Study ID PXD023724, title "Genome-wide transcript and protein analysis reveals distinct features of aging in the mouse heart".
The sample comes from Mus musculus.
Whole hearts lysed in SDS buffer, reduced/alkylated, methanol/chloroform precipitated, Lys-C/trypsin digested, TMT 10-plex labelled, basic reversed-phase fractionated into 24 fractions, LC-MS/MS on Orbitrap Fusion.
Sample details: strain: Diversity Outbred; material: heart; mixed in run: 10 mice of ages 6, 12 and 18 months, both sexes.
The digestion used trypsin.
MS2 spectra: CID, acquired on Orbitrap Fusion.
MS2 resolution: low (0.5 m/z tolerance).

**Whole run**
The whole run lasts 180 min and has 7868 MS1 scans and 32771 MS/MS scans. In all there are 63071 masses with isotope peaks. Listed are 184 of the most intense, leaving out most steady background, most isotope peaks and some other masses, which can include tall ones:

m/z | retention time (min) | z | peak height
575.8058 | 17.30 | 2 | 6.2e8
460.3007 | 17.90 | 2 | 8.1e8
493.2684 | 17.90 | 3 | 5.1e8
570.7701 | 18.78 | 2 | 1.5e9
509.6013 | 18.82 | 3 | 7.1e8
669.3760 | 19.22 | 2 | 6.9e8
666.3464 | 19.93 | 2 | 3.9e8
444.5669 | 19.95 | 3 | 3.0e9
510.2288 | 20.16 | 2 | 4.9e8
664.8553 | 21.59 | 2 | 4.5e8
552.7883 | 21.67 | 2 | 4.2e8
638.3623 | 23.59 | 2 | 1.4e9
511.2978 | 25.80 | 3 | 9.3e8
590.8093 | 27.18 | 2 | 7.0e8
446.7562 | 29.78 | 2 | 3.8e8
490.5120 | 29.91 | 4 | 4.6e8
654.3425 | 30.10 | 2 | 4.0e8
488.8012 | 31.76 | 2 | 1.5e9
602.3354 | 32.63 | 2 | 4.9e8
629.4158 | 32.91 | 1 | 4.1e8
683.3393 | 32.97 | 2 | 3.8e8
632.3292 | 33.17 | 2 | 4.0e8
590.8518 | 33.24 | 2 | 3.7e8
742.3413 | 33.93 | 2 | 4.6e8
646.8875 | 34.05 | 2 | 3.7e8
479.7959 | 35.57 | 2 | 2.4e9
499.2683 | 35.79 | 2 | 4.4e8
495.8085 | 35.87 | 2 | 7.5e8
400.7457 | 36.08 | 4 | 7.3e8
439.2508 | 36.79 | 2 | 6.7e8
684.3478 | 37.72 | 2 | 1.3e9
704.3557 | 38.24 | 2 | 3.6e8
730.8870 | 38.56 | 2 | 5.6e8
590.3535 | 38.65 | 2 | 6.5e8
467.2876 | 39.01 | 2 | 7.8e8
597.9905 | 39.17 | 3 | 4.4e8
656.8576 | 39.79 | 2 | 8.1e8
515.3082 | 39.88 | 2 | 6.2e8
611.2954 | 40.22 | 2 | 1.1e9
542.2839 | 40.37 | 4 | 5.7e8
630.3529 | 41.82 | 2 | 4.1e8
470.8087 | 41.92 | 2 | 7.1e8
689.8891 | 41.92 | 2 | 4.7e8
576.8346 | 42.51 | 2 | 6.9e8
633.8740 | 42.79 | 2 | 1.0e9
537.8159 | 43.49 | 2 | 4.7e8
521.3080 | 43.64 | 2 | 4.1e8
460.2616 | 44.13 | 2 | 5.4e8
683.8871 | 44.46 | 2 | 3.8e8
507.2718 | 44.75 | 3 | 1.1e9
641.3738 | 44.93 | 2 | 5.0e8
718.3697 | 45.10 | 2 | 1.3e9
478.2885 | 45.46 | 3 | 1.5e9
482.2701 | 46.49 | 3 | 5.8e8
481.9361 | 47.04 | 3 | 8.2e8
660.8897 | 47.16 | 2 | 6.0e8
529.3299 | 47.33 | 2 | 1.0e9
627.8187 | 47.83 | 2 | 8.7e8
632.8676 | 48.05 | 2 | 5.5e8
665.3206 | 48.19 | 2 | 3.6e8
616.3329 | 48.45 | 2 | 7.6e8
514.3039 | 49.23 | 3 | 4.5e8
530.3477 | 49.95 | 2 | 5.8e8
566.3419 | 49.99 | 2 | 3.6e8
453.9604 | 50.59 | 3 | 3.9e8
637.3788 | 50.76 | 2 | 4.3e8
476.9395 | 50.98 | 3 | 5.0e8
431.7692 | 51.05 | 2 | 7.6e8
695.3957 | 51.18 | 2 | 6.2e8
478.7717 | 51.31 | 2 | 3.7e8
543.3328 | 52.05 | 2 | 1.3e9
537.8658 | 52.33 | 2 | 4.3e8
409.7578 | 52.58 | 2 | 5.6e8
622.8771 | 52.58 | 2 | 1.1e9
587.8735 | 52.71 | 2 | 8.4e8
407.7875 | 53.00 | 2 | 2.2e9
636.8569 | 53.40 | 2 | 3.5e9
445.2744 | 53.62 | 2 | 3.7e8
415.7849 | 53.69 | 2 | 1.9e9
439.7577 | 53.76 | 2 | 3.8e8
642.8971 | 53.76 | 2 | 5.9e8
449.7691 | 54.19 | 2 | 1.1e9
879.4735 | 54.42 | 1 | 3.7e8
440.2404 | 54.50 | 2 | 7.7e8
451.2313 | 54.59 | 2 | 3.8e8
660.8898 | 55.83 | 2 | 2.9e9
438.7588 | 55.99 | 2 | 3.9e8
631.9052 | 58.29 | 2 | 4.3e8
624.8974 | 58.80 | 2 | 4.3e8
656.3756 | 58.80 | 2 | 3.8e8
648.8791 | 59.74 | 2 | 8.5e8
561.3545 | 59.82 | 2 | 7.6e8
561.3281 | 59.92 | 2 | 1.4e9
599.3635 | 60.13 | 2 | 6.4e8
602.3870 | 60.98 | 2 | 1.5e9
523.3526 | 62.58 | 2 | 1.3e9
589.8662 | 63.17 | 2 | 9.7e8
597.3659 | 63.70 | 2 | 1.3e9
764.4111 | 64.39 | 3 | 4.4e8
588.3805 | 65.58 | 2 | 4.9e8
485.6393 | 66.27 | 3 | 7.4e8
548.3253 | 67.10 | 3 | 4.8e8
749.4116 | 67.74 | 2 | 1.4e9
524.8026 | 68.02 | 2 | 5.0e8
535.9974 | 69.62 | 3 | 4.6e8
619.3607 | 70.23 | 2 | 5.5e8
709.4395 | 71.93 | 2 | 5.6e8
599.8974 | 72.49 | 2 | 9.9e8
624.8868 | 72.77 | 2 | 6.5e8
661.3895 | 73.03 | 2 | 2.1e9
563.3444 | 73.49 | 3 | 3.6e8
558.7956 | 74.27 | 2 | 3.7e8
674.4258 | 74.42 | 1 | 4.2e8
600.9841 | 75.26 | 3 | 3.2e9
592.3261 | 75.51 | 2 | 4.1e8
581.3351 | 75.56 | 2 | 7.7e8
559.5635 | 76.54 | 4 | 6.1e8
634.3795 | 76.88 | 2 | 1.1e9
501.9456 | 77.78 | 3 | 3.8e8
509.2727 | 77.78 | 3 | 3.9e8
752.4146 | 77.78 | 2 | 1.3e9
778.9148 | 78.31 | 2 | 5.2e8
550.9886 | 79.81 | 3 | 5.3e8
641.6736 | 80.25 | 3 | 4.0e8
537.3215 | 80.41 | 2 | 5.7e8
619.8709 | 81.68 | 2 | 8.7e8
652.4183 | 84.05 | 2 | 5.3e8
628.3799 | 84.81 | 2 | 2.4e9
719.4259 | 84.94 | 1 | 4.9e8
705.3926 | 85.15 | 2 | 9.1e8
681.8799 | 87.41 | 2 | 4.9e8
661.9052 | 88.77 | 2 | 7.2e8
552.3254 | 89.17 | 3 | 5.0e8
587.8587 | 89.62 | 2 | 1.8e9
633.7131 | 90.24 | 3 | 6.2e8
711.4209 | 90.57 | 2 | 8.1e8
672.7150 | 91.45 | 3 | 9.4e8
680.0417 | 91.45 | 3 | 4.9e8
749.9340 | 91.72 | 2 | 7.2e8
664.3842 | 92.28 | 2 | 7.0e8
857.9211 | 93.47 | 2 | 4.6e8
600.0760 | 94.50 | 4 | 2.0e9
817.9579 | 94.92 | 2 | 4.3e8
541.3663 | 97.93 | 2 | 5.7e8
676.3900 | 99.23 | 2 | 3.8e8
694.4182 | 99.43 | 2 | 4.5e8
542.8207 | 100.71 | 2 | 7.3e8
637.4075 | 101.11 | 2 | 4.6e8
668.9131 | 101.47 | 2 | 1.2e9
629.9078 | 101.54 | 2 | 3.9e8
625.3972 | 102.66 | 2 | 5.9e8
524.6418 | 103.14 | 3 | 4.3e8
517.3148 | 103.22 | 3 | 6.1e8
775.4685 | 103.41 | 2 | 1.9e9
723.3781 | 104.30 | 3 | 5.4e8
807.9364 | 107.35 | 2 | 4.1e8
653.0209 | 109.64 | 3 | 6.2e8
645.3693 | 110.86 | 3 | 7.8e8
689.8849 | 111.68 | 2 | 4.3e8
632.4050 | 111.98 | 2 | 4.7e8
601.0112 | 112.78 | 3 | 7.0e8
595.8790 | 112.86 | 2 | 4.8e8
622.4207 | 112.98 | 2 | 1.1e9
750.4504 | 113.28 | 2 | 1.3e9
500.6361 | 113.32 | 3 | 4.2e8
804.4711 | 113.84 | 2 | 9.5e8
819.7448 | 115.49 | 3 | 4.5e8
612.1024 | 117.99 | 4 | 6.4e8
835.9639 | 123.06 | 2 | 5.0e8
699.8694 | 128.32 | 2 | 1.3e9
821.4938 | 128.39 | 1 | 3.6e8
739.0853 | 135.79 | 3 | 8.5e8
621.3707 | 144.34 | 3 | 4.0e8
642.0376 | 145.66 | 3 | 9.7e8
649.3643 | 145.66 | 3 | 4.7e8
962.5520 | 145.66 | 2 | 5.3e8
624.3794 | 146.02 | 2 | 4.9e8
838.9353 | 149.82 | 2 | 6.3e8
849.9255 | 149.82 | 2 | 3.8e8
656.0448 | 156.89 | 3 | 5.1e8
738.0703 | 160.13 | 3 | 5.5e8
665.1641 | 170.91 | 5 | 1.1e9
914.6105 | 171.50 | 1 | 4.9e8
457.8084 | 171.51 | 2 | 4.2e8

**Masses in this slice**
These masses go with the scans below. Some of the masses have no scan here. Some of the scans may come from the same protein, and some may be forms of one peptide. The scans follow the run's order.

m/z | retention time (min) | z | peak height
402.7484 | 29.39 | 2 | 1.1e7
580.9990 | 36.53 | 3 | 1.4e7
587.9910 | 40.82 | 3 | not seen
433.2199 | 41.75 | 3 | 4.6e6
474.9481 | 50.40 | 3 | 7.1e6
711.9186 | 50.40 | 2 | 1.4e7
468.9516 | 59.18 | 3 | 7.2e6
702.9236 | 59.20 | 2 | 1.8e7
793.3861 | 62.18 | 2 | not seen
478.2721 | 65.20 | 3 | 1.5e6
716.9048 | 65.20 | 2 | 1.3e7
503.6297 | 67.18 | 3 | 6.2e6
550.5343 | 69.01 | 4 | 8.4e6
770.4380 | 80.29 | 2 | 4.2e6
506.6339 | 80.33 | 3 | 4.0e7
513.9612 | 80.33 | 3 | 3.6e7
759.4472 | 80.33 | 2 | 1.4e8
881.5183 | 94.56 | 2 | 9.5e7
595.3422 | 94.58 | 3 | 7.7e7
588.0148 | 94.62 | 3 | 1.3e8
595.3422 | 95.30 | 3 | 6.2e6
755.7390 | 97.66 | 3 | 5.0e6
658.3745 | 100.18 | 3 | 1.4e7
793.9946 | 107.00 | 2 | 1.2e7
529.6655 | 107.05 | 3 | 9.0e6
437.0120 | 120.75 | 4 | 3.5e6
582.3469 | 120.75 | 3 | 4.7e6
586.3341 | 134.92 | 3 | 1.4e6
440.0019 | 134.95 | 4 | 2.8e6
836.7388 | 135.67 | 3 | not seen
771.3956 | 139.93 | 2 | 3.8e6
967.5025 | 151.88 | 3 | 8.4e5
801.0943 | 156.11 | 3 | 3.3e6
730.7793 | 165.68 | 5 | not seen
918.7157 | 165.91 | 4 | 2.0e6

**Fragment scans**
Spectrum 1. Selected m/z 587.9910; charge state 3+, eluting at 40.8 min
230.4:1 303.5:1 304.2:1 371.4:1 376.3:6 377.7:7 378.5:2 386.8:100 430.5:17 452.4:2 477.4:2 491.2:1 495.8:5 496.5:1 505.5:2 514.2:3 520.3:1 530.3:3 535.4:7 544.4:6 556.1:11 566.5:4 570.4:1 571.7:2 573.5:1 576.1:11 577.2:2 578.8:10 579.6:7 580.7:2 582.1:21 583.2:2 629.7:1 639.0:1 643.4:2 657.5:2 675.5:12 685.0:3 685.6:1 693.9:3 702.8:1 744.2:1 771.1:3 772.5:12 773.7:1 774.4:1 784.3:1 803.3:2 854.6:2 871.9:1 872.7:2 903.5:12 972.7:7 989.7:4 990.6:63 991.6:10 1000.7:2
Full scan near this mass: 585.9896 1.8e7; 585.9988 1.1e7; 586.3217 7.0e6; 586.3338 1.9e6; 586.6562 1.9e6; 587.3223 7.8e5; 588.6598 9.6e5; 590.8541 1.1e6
Marked peaks: y1 +K[+229.1629] (376.3), y4 +PTT (675.5), y5 +P (772.5), y5^2+ (386.8), b7 (903.5), b7^2+ (452.4), b8 +S (990.6), b8^2+ (495.8), b9^2+ +P (544.4), b11^2+ +PT (643.4), b12^2+ +T (693.9), y4-18 (657.5), b9-18^2+ (535.4), b12-18^2+ (685.0), y6^2+ or b2 (430.5), precursor-18^3+ (582.1), y5 13C (773.7), b8 13C (991.6)
Putative peptide: [+229.1629]-SITADGESPPTTK[+229.1629]
Chance of being right: 99%

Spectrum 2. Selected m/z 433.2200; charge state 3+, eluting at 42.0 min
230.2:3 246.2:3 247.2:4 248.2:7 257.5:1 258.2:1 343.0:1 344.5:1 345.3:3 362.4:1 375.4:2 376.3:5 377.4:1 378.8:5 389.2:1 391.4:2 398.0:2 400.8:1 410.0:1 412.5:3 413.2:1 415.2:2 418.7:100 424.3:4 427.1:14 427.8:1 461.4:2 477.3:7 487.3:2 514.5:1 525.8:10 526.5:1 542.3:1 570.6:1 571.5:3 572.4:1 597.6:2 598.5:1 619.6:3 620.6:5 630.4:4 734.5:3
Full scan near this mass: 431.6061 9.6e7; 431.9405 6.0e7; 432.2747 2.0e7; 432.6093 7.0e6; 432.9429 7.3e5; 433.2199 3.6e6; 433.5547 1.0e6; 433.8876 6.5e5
Marked peaks: nothing assigned
Putative peptide: unidentified

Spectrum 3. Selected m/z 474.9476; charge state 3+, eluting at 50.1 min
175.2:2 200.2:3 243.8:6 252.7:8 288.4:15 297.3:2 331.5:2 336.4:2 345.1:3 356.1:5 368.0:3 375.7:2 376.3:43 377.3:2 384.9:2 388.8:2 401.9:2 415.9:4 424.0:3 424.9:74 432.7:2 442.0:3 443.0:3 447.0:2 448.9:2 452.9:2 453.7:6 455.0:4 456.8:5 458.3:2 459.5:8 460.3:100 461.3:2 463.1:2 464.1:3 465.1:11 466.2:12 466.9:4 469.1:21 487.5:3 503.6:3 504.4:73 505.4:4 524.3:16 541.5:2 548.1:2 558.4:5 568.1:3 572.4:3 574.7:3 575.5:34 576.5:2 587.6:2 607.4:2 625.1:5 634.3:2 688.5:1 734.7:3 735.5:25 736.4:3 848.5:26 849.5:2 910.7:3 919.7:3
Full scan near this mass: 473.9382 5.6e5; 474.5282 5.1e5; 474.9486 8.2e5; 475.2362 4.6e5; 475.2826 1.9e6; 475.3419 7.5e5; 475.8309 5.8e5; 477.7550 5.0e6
Marked peaks: y1 +K[+229.1629] (376.3), y2 +Q (504.4), y2^2+ (252.7), y3 +A (575.5), y3^2+ (288.4), y4 +I (688.5), b4 (572.4), b5 +Y (735.5), b6 +I (848.5), b6^2+ (424.9), b7 +A (919.7), b7^2+ (460.3), b8^2+ +Q (524.3), y3-17 (558.4), precursor-18^3+ (469.1), y1 13C (377.3), y2 13C (505.4), y3 13C (576.5), b5 13C (736.4), b6 13C (849.5)
Putative peptide: [+229.1629]-EAAAYIAQK[+229.1629]
Chance of being right: 98%

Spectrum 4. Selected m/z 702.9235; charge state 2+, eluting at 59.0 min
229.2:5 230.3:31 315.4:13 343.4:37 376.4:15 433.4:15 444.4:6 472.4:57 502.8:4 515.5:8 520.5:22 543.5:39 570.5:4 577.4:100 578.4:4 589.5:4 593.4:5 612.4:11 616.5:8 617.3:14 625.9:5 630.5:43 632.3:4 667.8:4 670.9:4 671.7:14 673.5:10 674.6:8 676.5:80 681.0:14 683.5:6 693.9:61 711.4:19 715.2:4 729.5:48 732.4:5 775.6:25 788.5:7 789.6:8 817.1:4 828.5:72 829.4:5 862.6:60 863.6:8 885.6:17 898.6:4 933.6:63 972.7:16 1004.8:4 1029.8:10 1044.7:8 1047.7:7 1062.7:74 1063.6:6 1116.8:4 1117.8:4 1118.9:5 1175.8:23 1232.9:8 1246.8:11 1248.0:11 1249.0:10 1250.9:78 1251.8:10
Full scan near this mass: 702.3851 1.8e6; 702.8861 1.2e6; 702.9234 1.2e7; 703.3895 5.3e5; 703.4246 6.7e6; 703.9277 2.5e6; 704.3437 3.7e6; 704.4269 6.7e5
Marked peaks: y1 +K[+229.1629] (376.4), y2 +G (433.4), y3 +S (520.5), y4 +G (577.4), y5 +V (676.5), y6 +V (775.6), y7 +S (862.6), y8 +A (933.6), y9 +E (1062.7), b1 +[+229.1629]-I (343.4), b2 +E (472.4), b3 +A (543.5), b4 +S (630.5), b5 +V (729.5), b6 +V (828.5), b7 +G (885.6), b8 +S (972.7), b9 +G (1029.8), y9-18 (1044.7), b4-18 (612.4), b5-18 (711.4), a1 (315.4), a2 (444.4), a3 (515.5), precursor-18^2+ (693.9), y4 13C (578.4), b6 13C (829.4), y7 13C (863.6), y9 13C (1063.6)
Putative peptide: [+229.1629]-IEASVVGSGK[+229.1629]
Chance of being right: 99%

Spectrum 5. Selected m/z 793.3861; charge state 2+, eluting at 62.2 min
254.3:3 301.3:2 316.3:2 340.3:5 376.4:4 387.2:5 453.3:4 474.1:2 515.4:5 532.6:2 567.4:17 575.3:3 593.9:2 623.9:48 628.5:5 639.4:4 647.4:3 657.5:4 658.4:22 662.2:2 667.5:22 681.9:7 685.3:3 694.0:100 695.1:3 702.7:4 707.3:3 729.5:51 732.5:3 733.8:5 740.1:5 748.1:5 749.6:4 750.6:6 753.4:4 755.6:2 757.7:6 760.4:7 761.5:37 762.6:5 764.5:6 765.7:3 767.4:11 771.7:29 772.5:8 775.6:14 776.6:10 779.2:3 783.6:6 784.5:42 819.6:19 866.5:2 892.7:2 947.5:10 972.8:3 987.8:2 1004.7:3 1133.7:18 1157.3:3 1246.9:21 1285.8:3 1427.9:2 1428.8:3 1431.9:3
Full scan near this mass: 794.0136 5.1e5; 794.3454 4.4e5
Marked peaks: y3 +SAY (340.3), y4 +L (453.3), y6 +GE (639.4), y7 +Q (767.4), y8 +V (866.5), y12 (1285.8), b1 +[+229.1629]-A (301.3), b6 (819.6), b7 +Q (947.5), b8 +G (1004.7), b9 +E (1133.7), b10 +L (1246.9), y7-18 (749.6), precursor-18^2+ (784.5)
Putative peptide: [+229.1629]-ASAM[+15.9949]NVQGELSAY
Chance of being right: 99%

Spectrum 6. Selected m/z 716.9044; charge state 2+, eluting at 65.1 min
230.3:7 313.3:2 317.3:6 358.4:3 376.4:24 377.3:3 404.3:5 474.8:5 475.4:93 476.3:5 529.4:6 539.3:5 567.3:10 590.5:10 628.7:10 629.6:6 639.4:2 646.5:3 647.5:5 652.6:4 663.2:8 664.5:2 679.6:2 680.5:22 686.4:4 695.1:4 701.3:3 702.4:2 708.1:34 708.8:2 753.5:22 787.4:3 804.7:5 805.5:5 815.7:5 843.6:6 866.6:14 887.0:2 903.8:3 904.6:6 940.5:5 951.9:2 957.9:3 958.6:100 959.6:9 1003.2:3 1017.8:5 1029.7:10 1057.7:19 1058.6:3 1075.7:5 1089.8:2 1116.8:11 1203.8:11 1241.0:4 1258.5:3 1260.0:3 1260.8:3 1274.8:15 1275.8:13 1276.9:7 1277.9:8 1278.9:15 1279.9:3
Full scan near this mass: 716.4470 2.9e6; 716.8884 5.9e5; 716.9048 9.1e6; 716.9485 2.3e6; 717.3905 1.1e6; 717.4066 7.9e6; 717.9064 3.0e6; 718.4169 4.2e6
Marked peaks: y1 +K[+229.1629] (376.4), y2 +V (475.4), y3 +D (590.5), y4 +Y (753.5), y5 +I (866.6), y6 +Y (1029.7), y7 +S (1116.8), b1 +[+229.1629]-S (317.3), b2 +S (404.3), b3 +Y (567.3), b4 +I (680.5), b5 +Y (843.6), b6 +D (958.6), b7 +V (1057.7), y1-18 (358.4), b6-18 (940.5), precursor-18^2+ (708.1), y2 13C (476.3), b6 13C (959.6), b7 13C (1058.6)
Putative peptide: [+229.1629]-SSYIYDVK[+229.1629]
Chance of being right: 99%

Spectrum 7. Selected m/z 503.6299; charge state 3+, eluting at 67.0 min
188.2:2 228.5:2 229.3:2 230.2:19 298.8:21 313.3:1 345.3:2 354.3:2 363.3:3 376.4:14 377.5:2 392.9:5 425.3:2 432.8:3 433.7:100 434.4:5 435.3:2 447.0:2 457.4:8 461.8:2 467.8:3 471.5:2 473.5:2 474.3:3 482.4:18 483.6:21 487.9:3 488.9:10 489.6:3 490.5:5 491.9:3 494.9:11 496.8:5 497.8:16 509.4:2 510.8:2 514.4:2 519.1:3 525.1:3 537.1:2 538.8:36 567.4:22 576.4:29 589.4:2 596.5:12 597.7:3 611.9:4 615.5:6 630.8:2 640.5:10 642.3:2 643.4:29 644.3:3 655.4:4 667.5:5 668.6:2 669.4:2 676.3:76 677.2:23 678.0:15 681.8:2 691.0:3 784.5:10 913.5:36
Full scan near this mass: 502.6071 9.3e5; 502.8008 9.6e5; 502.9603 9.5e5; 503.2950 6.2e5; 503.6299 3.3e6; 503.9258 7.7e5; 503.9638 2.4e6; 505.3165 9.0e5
Marked peaks: nothing assigned
Putative peptide: no confident match

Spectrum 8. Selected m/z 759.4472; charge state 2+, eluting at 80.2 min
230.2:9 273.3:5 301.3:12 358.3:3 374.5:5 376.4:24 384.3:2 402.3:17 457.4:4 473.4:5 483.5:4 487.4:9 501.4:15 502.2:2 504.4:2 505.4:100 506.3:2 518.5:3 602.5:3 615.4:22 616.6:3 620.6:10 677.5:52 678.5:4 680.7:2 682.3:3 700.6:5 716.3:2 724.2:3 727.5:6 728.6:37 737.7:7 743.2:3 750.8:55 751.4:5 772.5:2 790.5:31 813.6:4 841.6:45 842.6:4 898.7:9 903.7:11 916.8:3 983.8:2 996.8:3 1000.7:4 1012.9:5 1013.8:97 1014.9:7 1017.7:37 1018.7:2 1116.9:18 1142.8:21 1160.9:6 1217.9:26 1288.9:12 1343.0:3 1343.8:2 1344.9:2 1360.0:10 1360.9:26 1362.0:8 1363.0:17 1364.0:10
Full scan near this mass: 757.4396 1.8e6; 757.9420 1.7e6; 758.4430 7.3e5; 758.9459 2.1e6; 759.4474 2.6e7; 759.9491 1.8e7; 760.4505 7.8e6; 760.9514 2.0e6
Marked peaks: y1 +K[+229.1629] (376.4), y2 +E (505.4), y3 +D (620.6), y4 +G (677.5), y5 +L (790.5), y6 +L (903.7), y7 +N (1017.7), y8 +V (1116.9), y9 +T (1217.9), b1 +[+229.1629]-A (301.3), b2 +T (402.3), b3 +V (501.4), b4 +N (615.4), b5 +L (728.6), b6 +L (841.6), b7 +G (898.7), b8 +D (1013.8), b9 +E (1142.8), y2-18 (487.4), y3-18 (602.5), y5-18 (772.5), y7-17 (1000.7), b2-18 (384.3), b3-18 (483.5), b8-17 (996.8), a1 (273.3), a2 (374.5), a3 (473.4), a5 (700.6), a6 (813.6), precursor-18^2+ (750.8), b3 13C (502.2), y2 13C (506.3), b4 13C (616.6), y4 13C (678.5), b6 13C (842.6), b8 13C (1014.9), y7 13C (1018.7)
Putative peptide: [+229.1629]-ATVNLLGDEK[+229.1629]
Chance of being right: 99%

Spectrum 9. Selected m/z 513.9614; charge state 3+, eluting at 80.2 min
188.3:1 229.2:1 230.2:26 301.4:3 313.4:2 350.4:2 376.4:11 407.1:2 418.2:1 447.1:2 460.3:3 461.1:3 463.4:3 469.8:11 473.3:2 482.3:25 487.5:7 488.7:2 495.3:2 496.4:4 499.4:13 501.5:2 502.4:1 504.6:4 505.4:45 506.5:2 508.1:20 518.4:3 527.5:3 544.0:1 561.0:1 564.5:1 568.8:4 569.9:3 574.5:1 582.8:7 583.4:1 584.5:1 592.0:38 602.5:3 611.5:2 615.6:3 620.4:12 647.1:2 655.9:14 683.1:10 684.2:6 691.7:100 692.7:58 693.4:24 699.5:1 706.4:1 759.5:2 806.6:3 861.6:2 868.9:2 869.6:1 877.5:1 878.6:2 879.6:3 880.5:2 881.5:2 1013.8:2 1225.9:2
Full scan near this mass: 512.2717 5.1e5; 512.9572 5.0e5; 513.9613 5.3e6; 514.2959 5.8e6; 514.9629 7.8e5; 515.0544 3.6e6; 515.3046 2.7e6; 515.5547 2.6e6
Relative to scan 8, this peptide measures about 21.98 Da heavier. Shared peaks include scan 8's b1, b4, y1 and y2.
Marked peaks: y1 +K[+229.1629] (376.4), y2 +E (505.4), y5^2+ +LGD[+21.9819] (407.1), y6^2+ +L (463.4), y9^2+ +TVN (620.4), b1 +[+229.1629]-A (301.4), b4 +TVN (615.6), b8^2+ (518.4), b9^2+ +E (582.8), y2-18 (487.5), precursor-18^3+ (508.1), y2-18 13C (488.7), y2 13C (506.5)
Putative peptide: [+229.1629]-ATVNLLGDEK[+229.1629] with a sodium ion in place of a proton (+21.982 Da) (unlocalised)
Chance of being right: 90%

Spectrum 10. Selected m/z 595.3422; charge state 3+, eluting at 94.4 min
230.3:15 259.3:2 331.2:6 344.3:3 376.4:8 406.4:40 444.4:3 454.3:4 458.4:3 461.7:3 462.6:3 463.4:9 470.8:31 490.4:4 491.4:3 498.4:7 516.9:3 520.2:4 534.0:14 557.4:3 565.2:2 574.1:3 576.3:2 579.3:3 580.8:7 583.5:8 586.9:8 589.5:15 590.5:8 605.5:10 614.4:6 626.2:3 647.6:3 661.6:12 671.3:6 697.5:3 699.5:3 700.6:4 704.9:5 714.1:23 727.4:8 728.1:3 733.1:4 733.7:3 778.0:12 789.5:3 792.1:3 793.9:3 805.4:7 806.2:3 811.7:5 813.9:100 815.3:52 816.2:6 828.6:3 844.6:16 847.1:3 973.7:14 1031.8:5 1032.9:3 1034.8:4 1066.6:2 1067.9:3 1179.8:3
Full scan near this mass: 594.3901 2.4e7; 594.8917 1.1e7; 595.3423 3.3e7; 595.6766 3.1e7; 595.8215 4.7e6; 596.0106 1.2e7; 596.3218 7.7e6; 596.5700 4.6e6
Marked peaks: nothing assigned
Putative peptide: none found

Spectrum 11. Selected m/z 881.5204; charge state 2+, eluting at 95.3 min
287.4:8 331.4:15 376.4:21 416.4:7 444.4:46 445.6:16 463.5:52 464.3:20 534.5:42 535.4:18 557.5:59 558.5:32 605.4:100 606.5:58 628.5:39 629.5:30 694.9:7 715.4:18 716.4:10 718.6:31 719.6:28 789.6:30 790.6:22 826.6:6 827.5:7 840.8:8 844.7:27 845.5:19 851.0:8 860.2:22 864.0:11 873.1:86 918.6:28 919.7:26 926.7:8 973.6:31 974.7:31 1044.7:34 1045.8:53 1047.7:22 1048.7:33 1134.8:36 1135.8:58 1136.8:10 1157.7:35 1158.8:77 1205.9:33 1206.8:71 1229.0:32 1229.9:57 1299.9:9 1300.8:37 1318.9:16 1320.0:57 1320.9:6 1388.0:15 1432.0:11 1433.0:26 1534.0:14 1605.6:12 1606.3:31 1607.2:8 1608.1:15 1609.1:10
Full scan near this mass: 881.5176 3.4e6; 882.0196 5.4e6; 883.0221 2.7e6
Marked peaks: y1 +K[+229.1629] (376.4), y2 +S (463.5), y3 +A (534.5), y4 +A (605.4), y5 +I (718.6), y6 +A (789.6), y7 +E (918.6), y8 +E (1047.7), y9 +S (1134.8), y10 +A (1205.9), y11 +L (1318.9), y12 +L (1432.0), b1 +[+229.1629]-T (331.4), b2 +L (444.4), b3 +L (557.5), b4 +A (628.5), b6 +SE (844.7), b7 +E (973.6), b8 +A (1044.7), b9 +I (1157.7), b11 +AA (1299.9), b6-18 (826.6), b6-17 (827.5), a2 (416.4), b2 13C (445.6), y2 13C (464.3), y3 13C (535.4), b6 13C (845.5)
Putative peptide: [+229.1629]-TLLASEEAIAASK[+229.1629]
Chance of being right: 99%

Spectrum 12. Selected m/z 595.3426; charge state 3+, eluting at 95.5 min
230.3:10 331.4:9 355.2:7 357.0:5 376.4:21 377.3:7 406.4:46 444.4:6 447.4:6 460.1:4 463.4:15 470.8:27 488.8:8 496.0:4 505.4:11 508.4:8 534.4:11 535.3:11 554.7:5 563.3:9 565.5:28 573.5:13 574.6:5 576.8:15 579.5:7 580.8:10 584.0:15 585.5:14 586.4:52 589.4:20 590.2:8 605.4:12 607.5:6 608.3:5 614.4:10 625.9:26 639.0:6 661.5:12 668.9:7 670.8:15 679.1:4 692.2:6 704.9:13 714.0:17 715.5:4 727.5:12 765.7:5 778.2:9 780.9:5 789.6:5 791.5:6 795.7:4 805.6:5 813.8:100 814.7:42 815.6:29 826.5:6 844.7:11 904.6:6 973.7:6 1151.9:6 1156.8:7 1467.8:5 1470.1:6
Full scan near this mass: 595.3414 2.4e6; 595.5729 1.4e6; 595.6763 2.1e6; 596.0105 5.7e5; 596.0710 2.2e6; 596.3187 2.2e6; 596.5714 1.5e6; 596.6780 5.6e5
Marked peaks: nothing assigned
Putative peptide: unassigned

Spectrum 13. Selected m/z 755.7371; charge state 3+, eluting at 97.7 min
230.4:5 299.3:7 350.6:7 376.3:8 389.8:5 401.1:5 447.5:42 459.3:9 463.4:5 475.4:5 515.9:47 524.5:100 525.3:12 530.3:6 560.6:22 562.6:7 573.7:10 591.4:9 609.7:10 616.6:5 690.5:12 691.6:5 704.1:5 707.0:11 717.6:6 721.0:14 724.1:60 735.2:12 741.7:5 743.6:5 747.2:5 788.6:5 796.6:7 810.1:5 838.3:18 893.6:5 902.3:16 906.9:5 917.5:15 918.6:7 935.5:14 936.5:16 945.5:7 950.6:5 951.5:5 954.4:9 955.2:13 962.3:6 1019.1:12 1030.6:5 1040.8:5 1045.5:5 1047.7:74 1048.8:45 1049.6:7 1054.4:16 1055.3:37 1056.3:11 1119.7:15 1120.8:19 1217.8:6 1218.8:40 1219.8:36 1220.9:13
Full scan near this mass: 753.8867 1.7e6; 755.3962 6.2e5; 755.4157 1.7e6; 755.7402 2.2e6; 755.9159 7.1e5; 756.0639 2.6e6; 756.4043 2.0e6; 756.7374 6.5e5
Marked peaks: y1 +K[+229.1629] (376.3), y2 +V (475.4), y3 +S (562.6), y5 +PH (796.6), y6 +P (893.6), y6^2+ (447.5), y7 +G (950.6), y8 +P (1047.7), y8^2+ (524.5), y10 +AV (1217.8), b5 (935.5), b7 +IA (1119.7), b8 +V (1218.8), b5-18 (917.5), b15-18^2+ (936.5), y10^2+ or b8^2+ (609.7), b5-18 13C (918.6), y8 13C (1048.8), b8 13C (1219.8)
Putative peptide: [+229.1629]-C[+57.0215]EEWTIAVPGPPHSVK[+229.1629]
Chance of being right: 99%

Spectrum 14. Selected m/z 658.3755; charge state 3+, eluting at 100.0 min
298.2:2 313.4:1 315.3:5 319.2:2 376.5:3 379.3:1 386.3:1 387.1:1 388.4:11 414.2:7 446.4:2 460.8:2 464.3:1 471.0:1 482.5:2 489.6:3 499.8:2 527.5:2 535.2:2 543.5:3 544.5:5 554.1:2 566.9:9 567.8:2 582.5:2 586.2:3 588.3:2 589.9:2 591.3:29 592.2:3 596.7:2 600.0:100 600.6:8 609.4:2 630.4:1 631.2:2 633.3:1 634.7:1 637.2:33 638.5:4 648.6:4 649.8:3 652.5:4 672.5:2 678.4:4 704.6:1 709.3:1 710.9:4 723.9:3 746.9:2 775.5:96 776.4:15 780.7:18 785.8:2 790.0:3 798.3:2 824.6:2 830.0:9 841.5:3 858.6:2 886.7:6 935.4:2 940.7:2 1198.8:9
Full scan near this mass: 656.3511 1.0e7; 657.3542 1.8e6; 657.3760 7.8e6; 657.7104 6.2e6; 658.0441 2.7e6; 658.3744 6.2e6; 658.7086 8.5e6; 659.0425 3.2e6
Marked peaks: y6 (678.4), y7 +P (775.5), y7^2+ (388.4), y8^2+ +K[+229.1629] (566.9), y10^2+ +QW (723.9), y11^2+ +L (780.7), y12^2+ +V (830.0), y13^2+ +L (886.7), b3 +NSL (315.3), b5 +VL (527.5), b7 +QW (841.5), b8 +K[+229.1629] (1198.8), b8^2+ (600.0), b9^2+ +P (648.6), b6-17 (638.5), precursor-18^3+ (652.5), y7 13C (776.4)
Putative peptide: NSLVLQWK[+229.1629]PPVYSGR
Chance of being right: 99%

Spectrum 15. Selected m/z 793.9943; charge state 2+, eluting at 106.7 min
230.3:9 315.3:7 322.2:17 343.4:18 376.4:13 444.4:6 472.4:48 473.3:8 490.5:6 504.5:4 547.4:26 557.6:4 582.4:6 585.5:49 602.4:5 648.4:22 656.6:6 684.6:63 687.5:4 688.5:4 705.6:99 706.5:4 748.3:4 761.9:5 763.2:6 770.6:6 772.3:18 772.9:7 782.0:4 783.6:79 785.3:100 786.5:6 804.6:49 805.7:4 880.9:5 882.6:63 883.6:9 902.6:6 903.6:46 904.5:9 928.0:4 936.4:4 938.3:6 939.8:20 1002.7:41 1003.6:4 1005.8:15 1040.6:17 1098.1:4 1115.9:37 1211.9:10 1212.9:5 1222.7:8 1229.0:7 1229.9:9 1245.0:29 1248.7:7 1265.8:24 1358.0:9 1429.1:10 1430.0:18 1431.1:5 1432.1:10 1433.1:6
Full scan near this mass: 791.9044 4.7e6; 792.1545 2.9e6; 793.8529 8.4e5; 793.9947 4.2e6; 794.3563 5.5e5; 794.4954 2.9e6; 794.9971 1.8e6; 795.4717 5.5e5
Marked peaks: y1 +K[+229.1629] (376.4), y2 +N (490.5), y3 +G (547.4), y4 +T (648.4), y5 +G (705.6), y6 +V (804.6), y7 +V (903.6), y8 +V (1002.7), y9 +I (1115.9), y10 +E (1245.0), b1 +[+229.1629]-I (343.4), b2 +E (472.4), b3 +I (585.5), b4 +V (684.6), b5 +V (783.6), b6 +V (882.6), b7 +G (939.8), b10 +TGN (1211.9), y5-18 (687.5), a1 (315.3), a2 (444.4), a3 (557.6), a4 (656.6), precursor-18^2+ (785.3), b2 13C (473.3), y5 13C (706.5), y6 13C (805.7), b6 13C (883.6), y7 13C (904.5), y8 13C (1003.6), b10 13C (1212.9)
Putative peptide: [+229.1629]-IEIVVVGTGNK[+229.1629]
Chance of being right: 99%

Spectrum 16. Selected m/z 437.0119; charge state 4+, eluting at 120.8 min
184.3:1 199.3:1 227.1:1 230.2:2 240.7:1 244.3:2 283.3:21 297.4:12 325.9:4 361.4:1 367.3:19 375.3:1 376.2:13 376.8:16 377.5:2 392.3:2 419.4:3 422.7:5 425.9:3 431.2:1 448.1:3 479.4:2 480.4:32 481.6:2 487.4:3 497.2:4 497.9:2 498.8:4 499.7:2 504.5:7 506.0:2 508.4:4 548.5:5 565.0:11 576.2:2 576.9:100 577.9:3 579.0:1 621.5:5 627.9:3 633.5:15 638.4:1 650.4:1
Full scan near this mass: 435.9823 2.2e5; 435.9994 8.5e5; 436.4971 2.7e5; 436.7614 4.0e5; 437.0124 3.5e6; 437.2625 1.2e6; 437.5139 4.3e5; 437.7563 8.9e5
Marked peaks: y1 +K[+229.1629] (376.2), y2 +Q (504.5), y6^2+ (498.8), y7^2+ +V (548.5), y8^2+ +G (576.9), y9^2+ +L (633.5), b1 +[+229.1629]-H (367.3), b2 +L (480.4), b3^2+ +L (297.4), b4^2+ +G (325.9), b7^2+ +VE[+21.9819]D (508.4), b8^2+ +L (565.0), b9^2+ +L (621.5), y2-17 (487.4), b2 13C (481.6)
Putative peptide: [+229.1629]-HLLGVEDLLQK[+229.1629] with a sodium ion in place of a proton (+21.982 Da) (unlocalised)
Chance of being right: 90%

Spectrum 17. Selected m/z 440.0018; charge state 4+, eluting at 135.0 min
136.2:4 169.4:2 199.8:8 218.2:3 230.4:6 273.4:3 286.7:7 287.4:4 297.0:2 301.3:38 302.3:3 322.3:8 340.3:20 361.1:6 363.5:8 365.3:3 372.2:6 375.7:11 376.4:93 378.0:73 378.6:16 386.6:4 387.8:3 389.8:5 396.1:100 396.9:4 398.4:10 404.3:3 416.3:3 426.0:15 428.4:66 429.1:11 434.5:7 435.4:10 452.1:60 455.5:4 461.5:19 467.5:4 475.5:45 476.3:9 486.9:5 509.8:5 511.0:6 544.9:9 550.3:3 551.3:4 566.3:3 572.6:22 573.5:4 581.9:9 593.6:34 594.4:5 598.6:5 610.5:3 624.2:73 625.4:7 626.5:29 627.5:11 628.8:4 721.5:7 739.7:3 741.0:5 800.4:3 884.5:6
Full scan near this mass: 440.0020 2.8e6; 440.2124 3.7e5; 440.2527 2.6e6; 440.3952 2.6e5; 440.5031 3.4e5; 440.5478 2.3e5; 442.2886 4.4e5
Marked peaks: y1 +K[+229.1629] (376.4), y2 +V (475.5), y3 +P (572.6), y4^2+ +D[+37.9469] (363.5), y6^2+ +VP (461.5), y7^2+ +P (509.8), y9^2+ +DI (624.2), b1 +[+229.1629]-A (301.3), b2 +P (398.4), b2^2+ (199.8), b4 +LD (626.5), b5 +I (739.7), b9^2+ (593.6), b5-18 (721.5), a1 (273.4), y2 13C (476.3), y3 13C (573.5), b4 13C (627.5)
Putative peptide: [+229.1629]-APLDIPVPDPVK[+229.1629] and a calcium ion in place of two protons (+37.947 Da), position not fixed by the fragments
Chance of being right: 90%

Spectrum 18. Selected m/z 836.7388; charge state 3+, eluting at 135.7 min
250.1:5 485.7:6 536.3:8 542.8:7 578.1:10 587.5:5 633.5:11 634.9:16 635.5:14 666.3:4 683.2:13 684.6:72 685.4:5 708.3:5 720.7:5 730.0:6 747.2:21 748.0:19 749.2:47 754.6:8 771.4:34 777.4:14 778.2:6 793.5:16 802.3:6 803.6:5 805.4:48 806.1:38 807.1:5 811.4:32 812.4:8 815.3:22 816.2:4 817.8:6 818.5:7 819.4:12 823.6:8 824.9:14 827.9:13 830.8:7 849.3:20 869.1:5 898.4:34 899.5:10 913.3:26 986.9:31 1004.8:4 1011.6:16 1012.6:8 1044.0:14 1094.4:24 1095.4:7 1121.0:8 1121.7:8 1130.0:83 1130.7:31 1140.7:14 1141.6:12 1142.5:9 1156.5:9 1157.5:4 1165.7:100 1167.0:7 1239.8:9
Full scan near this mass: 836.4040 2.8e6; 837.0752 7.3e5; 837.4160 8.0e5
Marked peaks: nothing assigned
Putative peptide: not identified

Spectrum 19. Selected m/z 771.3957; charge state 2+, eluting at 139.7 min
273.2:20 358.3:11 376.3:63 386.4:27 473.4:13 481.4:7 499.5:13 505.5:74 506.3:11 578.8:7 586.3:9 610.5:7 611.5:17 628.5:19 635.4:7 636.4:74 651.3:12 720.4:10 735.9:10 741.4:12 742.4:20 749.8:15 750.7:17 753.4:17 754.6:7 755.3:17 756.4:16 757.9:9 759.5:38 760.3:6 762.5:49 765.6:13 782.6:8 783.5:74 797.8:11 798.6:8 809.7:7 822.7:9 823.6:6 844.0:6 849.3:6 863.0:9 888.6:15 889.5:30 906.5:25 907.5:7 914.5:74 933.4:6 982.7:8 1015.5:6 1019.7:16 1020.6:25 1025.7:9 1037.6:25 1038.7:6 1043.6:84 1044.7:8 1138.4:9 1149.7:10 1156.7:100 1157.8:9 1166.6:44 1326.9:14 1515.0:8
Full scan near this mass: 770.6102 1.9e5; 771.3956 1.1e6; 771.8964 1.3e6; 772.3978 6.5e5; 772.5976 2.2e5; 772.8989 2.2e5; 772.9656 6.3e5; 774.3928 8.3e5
Marked peaks: y1 +K[+229.1629] (376.3), y2 +E (505.5), y3 +M (636.4), y4 +F (783.5), y5 +M (914.5), y6 +E (1043.6), y7 +I (1156.7), y7^2+ (578.8), y8^2+ +I (635.4), y9 +G (1326.9), b3 +NTG (273.2), b4 +I (386.4), b5 +I (499.5), b6 +E (628.5), b7 +M (759.5), b8 +F (906.5), b9 +M (1037.6), b10 +E (1166.6), y4-18 (765.6), b5-18 (481.4), b6-18 (610.5), b6-17 (611.5), b7-18 (741.4), b7-17 (742.4), b8-18 (888.6), b8-17 (889.5), b9-18 (1019.7), b9-17 (1020.6), a4 or y1-18 (358.3), precursor-18^2+ (762.5), y2 13C (506.3), b7 13C (760.3), b8 13C (907.5), b9 13C (1038.7), y6 13C (1044.7), y7 13C (1157.8)
Putative peptide: NTGIIEMFMEK[+229.1629]
Chance of being right: 99%

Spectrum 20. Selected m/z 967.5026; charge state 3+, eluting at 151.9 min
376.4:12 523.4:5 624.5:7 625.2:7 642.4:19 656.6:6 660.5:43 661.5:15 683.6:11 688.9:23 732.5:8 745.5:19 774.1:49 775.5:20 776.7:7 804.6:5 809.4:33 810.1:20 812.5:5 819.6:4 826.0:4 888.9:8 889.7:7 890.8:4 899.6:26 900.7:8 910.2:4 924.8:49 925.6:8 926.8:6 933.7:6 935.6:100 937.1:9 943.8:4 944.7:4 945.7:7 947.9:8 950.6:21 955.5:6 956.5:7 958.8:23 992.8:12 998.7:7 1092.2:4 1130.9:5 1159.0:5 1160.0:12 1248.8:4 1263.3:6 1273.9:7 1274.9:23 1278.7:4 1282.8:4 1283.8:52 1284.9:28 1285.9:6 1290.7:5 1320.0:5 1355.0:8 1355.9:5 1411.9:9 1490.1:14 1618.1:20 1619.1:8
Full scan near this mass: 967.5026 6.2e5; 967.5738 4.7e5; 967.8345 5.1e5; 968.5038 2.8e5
Marked peaks: y1 +K[+229.1629] (376.4), y2 +F (523.4), y3 +C[+57.0215] (683.6), y4 +E (812.5), y5 +S (899.6), y6 +V (998.7), y9 +PST (1283.8), y9^2+ (642.4), y10 +A (1355.0), y11 +G (1411.9), b4 (732.5), b5 +S (819.6), b9 (1248.8), b10 +A (1320.0), b10^2+ (660.5), b11^2+ +G (688.9), b12 +L (1490.1), b12^2+ (745.5), b13^2+ +G (774.1), b14 +A (1618.1), b14^2+ (809.4), b18-18^2+ (992.8), y5 13C (900.7), y9 13C (1284.9), y10 13C (1355.9), b14 13C (1619.1)
Putative peptide: [+229.1629]-QFQVSAMNIAGLGAPSTVSEC[+57.0215]FK[+229.1629]
Chance of being right: 99%

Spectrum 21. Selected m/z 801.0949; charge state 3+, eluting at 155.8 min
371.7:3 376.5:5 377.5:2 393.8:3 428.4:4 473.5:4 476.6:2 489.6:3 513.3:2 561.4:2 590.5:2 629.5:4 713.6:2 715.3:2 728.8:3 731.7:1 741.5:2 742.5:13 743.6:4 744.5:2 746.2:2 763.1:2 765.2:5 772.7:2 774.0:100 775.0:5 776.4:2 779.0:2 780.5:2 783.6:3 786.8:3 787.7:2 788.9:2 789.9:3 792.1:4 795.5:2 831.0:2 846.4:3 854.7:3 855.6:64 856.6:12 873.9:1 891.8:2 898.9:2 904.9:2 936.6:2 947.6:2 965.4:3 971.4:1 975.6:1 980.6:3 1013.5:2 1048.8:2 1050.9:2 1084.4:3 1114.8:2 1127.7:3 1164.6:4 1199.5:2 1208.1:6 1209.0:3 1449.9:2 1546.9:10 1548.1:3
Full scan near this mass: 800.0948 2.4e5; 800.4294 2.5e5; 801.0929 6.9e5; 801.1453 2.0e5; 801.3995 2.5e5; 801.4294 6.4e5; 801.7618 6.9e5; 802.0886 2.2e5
Marked peaks: nothing assigned
Putative peptide: unidentified

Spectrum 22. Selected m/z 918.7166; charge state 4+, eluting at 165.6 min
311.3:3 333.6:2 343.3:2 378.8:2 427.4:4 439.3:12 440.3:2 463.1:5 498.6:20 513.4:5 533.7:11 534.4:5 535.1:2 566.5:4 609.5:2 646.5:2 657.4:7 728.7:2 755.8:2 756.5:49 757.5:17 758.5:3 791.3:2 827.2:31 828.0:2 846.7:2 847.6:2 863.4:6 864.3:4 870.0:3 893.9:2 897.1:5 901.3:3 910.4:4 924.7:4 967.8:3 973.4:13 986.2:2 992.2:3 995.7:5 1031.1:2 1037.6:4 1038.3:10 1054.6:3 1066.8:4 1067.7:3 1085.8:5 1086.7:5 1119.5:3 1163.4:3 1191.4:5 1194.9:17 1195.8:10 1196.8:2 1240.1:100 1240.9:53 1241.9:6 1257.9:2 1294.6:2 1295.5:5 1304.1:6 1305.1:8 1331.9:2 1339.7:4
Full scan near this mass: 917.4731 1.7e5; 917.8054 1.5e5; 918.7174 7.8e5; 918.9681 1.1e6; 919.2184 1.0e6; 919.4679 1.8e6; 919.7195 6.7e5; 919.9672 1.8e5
Marked peaks: y5 (513.4), y7 +FW (846.7), y10 +PAA (1085.8), y17^2+ (897.1), y20^2+ +PAL (1037.6), y23^2+ +GSY (1191.4), b1 +[+229.1629]-L (343.3), b4 +PGC[+57.0215] (657.4), b5 +V (756.5), b7 +PA (924.7), b8 +A (995.7), b8^2+ (498.6), b9 +A (1066.8), b10 +Q (1194.9), y4-17 (439.3), b5 13C (757.5), b10 13C (1195.8)
Putative peptide: [+229.1629]-LPGC[+57.0215]VPAAAQPGSYPALSAQAAQEPAAFWGPLAR + a sodium ion in place of a proton (+21.982 Da) (site open)
Chance of being right: 40%

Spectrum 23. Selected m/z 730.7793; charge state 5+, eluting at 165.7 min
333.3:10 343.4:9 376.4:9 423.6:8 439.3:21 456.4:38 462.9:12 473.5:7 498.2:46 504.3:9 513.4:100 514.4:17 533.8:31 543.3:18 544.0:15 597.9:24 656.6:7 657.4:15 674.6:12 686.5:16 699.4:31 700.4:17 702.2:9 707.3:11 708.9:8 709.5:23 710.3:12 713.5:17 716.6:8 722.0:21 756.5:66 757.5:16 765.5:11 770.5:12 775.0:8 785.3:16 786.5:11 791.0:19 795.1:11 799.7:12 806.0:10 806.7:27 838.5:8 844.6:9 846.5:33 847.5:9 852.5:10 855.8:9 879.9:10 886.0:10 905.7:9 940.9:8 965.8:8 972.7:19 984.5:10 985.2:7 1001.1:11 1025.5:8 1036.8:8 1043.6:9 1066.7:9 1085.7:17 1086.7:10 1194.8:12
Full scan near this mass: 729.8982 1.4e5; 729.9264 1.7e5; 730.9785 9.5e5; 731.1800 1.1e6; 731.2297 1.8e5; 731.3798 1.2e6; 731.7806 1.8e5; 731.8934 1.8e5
Marked peaks: y4 (456.4), y5 +G (513.4), y6 +W (699.4), y7 +F (846.5), y10 +PAA (1085.7), y17^2+ (886.0), b1 +[+229.1629]-L (343.4), b4 +PGC[+57.0215] (657.4), b5 +V (756.5), b9 (1066.7), b9^2+ (533.8), b10 +Q (1194.8), b17^2+ (940.9), y4-17 (439.3), y5 13C (514.4), y6 13C (700.4), b5 13C (757.5), y7 13C (847.5), y10 13C (1086.7)
Putative peptide: [+229.1629]-LPGC[+57.0215]VPAAAQPGSYPALSAQAAQEPAAFWGPLAR
Chance of being right: 90%

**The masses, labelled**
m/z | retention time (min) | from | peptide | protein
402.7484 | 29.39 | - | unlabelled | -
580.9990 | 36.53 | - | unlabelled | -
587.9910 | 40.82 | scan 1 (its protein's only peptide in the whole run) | [+229.1629]-SITADGESPPTTK[+229.1629] | Cacna1c (rests on one peptide)
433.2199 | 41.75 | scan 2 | unlabelled | -
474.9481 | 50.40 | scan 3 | [+229.1629]-EAAAYIAQK[+229.1629] | Myom1
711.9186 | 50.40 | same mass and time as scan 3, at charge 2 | [+229.1629]-EAAAYIAQK[+229.1629] | Myom1
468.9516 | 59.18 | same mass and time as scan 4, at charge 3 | [+229.1629]-IEASVVGSGK[+229.1629] | Myom1
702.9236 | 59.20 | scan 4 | [+229.1629]-IEASVVGSGK[+229.1629] | Myom1
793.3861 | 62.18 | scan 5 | [+229.1629]-ASAM[+15.9949]NVQGELSAY | Myom1
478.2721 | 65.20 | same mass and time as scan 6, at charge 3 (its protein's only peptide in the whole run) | [+229.1629]-SSYIYDVK[+229.1629] | Tecrl (rests on one peptide)
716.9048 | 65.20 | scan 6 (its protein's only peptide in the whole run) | [+229.1629]-SSYIYDVK[+229.1629] | Tecrl (rests on one peptide)
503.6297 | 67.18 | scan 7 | unlabelled | -
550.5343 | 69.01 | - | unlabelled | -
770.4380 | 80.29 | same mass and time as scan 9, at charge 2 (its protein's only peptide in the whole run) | [+229.1629]-ATVNLLGDEK[+229.1629] plus a sodium ion in place of a proton (+21.982 Da), site not determined | Reep5 (rests on one peptide)
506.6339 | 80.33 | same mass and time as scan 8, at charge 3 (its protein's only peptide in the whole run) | [+229.1629]-ATVNLLGDEK[+229.1629] | Reep5 (rests on one peptide)
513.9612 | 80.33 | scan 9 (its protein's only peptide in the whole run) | [+229.1629]-ATVNLLGDEK[+229.1629] plus a sodium ion in place of a proton (+21.982 Da), site not determined | Reep5 (rests on one peptide)
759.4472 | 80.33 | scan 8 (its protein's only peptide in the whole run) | [+229.1629]-ATVNLLGDEK[+229.1629] | Reep5 (rests on one peptide)
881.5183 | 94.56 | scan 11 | [+229.1629]-TLLASEEAIAASK[+229.1629] | Myom1
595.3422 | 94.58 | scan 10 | unlabelled | -
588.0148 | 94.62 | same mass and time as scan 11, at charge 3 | [+229.1629]-TLLASEEAIAASK[+229.1629] | Myom1
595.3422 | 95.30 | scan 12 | unlabelled | -
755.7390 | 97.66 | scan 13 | [+229.1629]-C[+57.0215]EEWTIAVPGPPHSVK[+229.1629] | Myom1
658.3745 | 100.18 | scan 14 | NSLVLQWK[+229.1629]PPVYSGR | Myom1
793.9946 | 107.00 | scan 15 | [+229.1629]-IEIVVVGTGNK[+229.1629] | Ndufaf3
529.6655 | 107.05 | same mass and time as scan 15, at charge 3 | [+229.1629]-IEIVVVGTGNK[+229.1629] | Ndufaf3
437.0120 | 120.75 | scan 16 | [+229.1629]-HLLGVEDLLQK[+229.1629] + a sodium ion in place of a proton (+21.982 Da) (site open) | Sptbn1
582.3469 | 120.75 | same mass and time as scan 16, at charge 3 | [+229.1629]-HLLGVEDLLQK[+229.1629] plus a sodium ion in place of a proton (+21.982 Da), site not determined | Sptbn1
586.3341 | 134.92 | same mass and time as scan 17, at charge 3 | [+229.1629]-APLDIPVPDPVK[+229.1629] plus a calcium ion in place of two protons (+37.947 Da), site not determined | Psme1
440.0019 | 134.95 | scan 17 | [+229.1629]-APLDIPVPDPVK[+229.1629] plus a calcium ion in place of two protons (+37.947 Da), site not determined | Psme1
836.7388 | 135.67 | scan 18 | unlabelled | -
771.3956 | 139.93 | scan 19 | NTGIIEMFMEK[+229.1629] | Myom1
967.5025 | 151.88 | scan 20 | [+229.1629]-QFQVSAMNIAGLGAPSTVSEC[+57.0215]FK[+229.1629] | Myom1
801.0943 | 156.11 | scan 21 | unlabelled | -
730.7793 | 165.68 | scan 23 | [+229.1629]-LPGC[+57.0215]VPAAAQPGSYPALSAQAAQEPAAFWGPLAR | Acss1
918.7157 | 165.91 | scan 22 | [+229.1629]-LPGC[+57.0215]VPAAAQPGSYPALSAQAAQEPAAFWGPLAR, carrying a sodium ion in place of a proton (+21.982 Da) at an undetermined site (only a guess) | Acss1, if the peptide is right

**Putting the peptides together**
- Scans 3, 4, 5, 11, 13, 14, 19 and 20: 8 peptides of Myomesin-1 (Myom1, Q62234). These scans cover residues 172-193, 333-345, 753-762, 990-1028, 1035-1049 and 1279-1289 of its 1667 residues.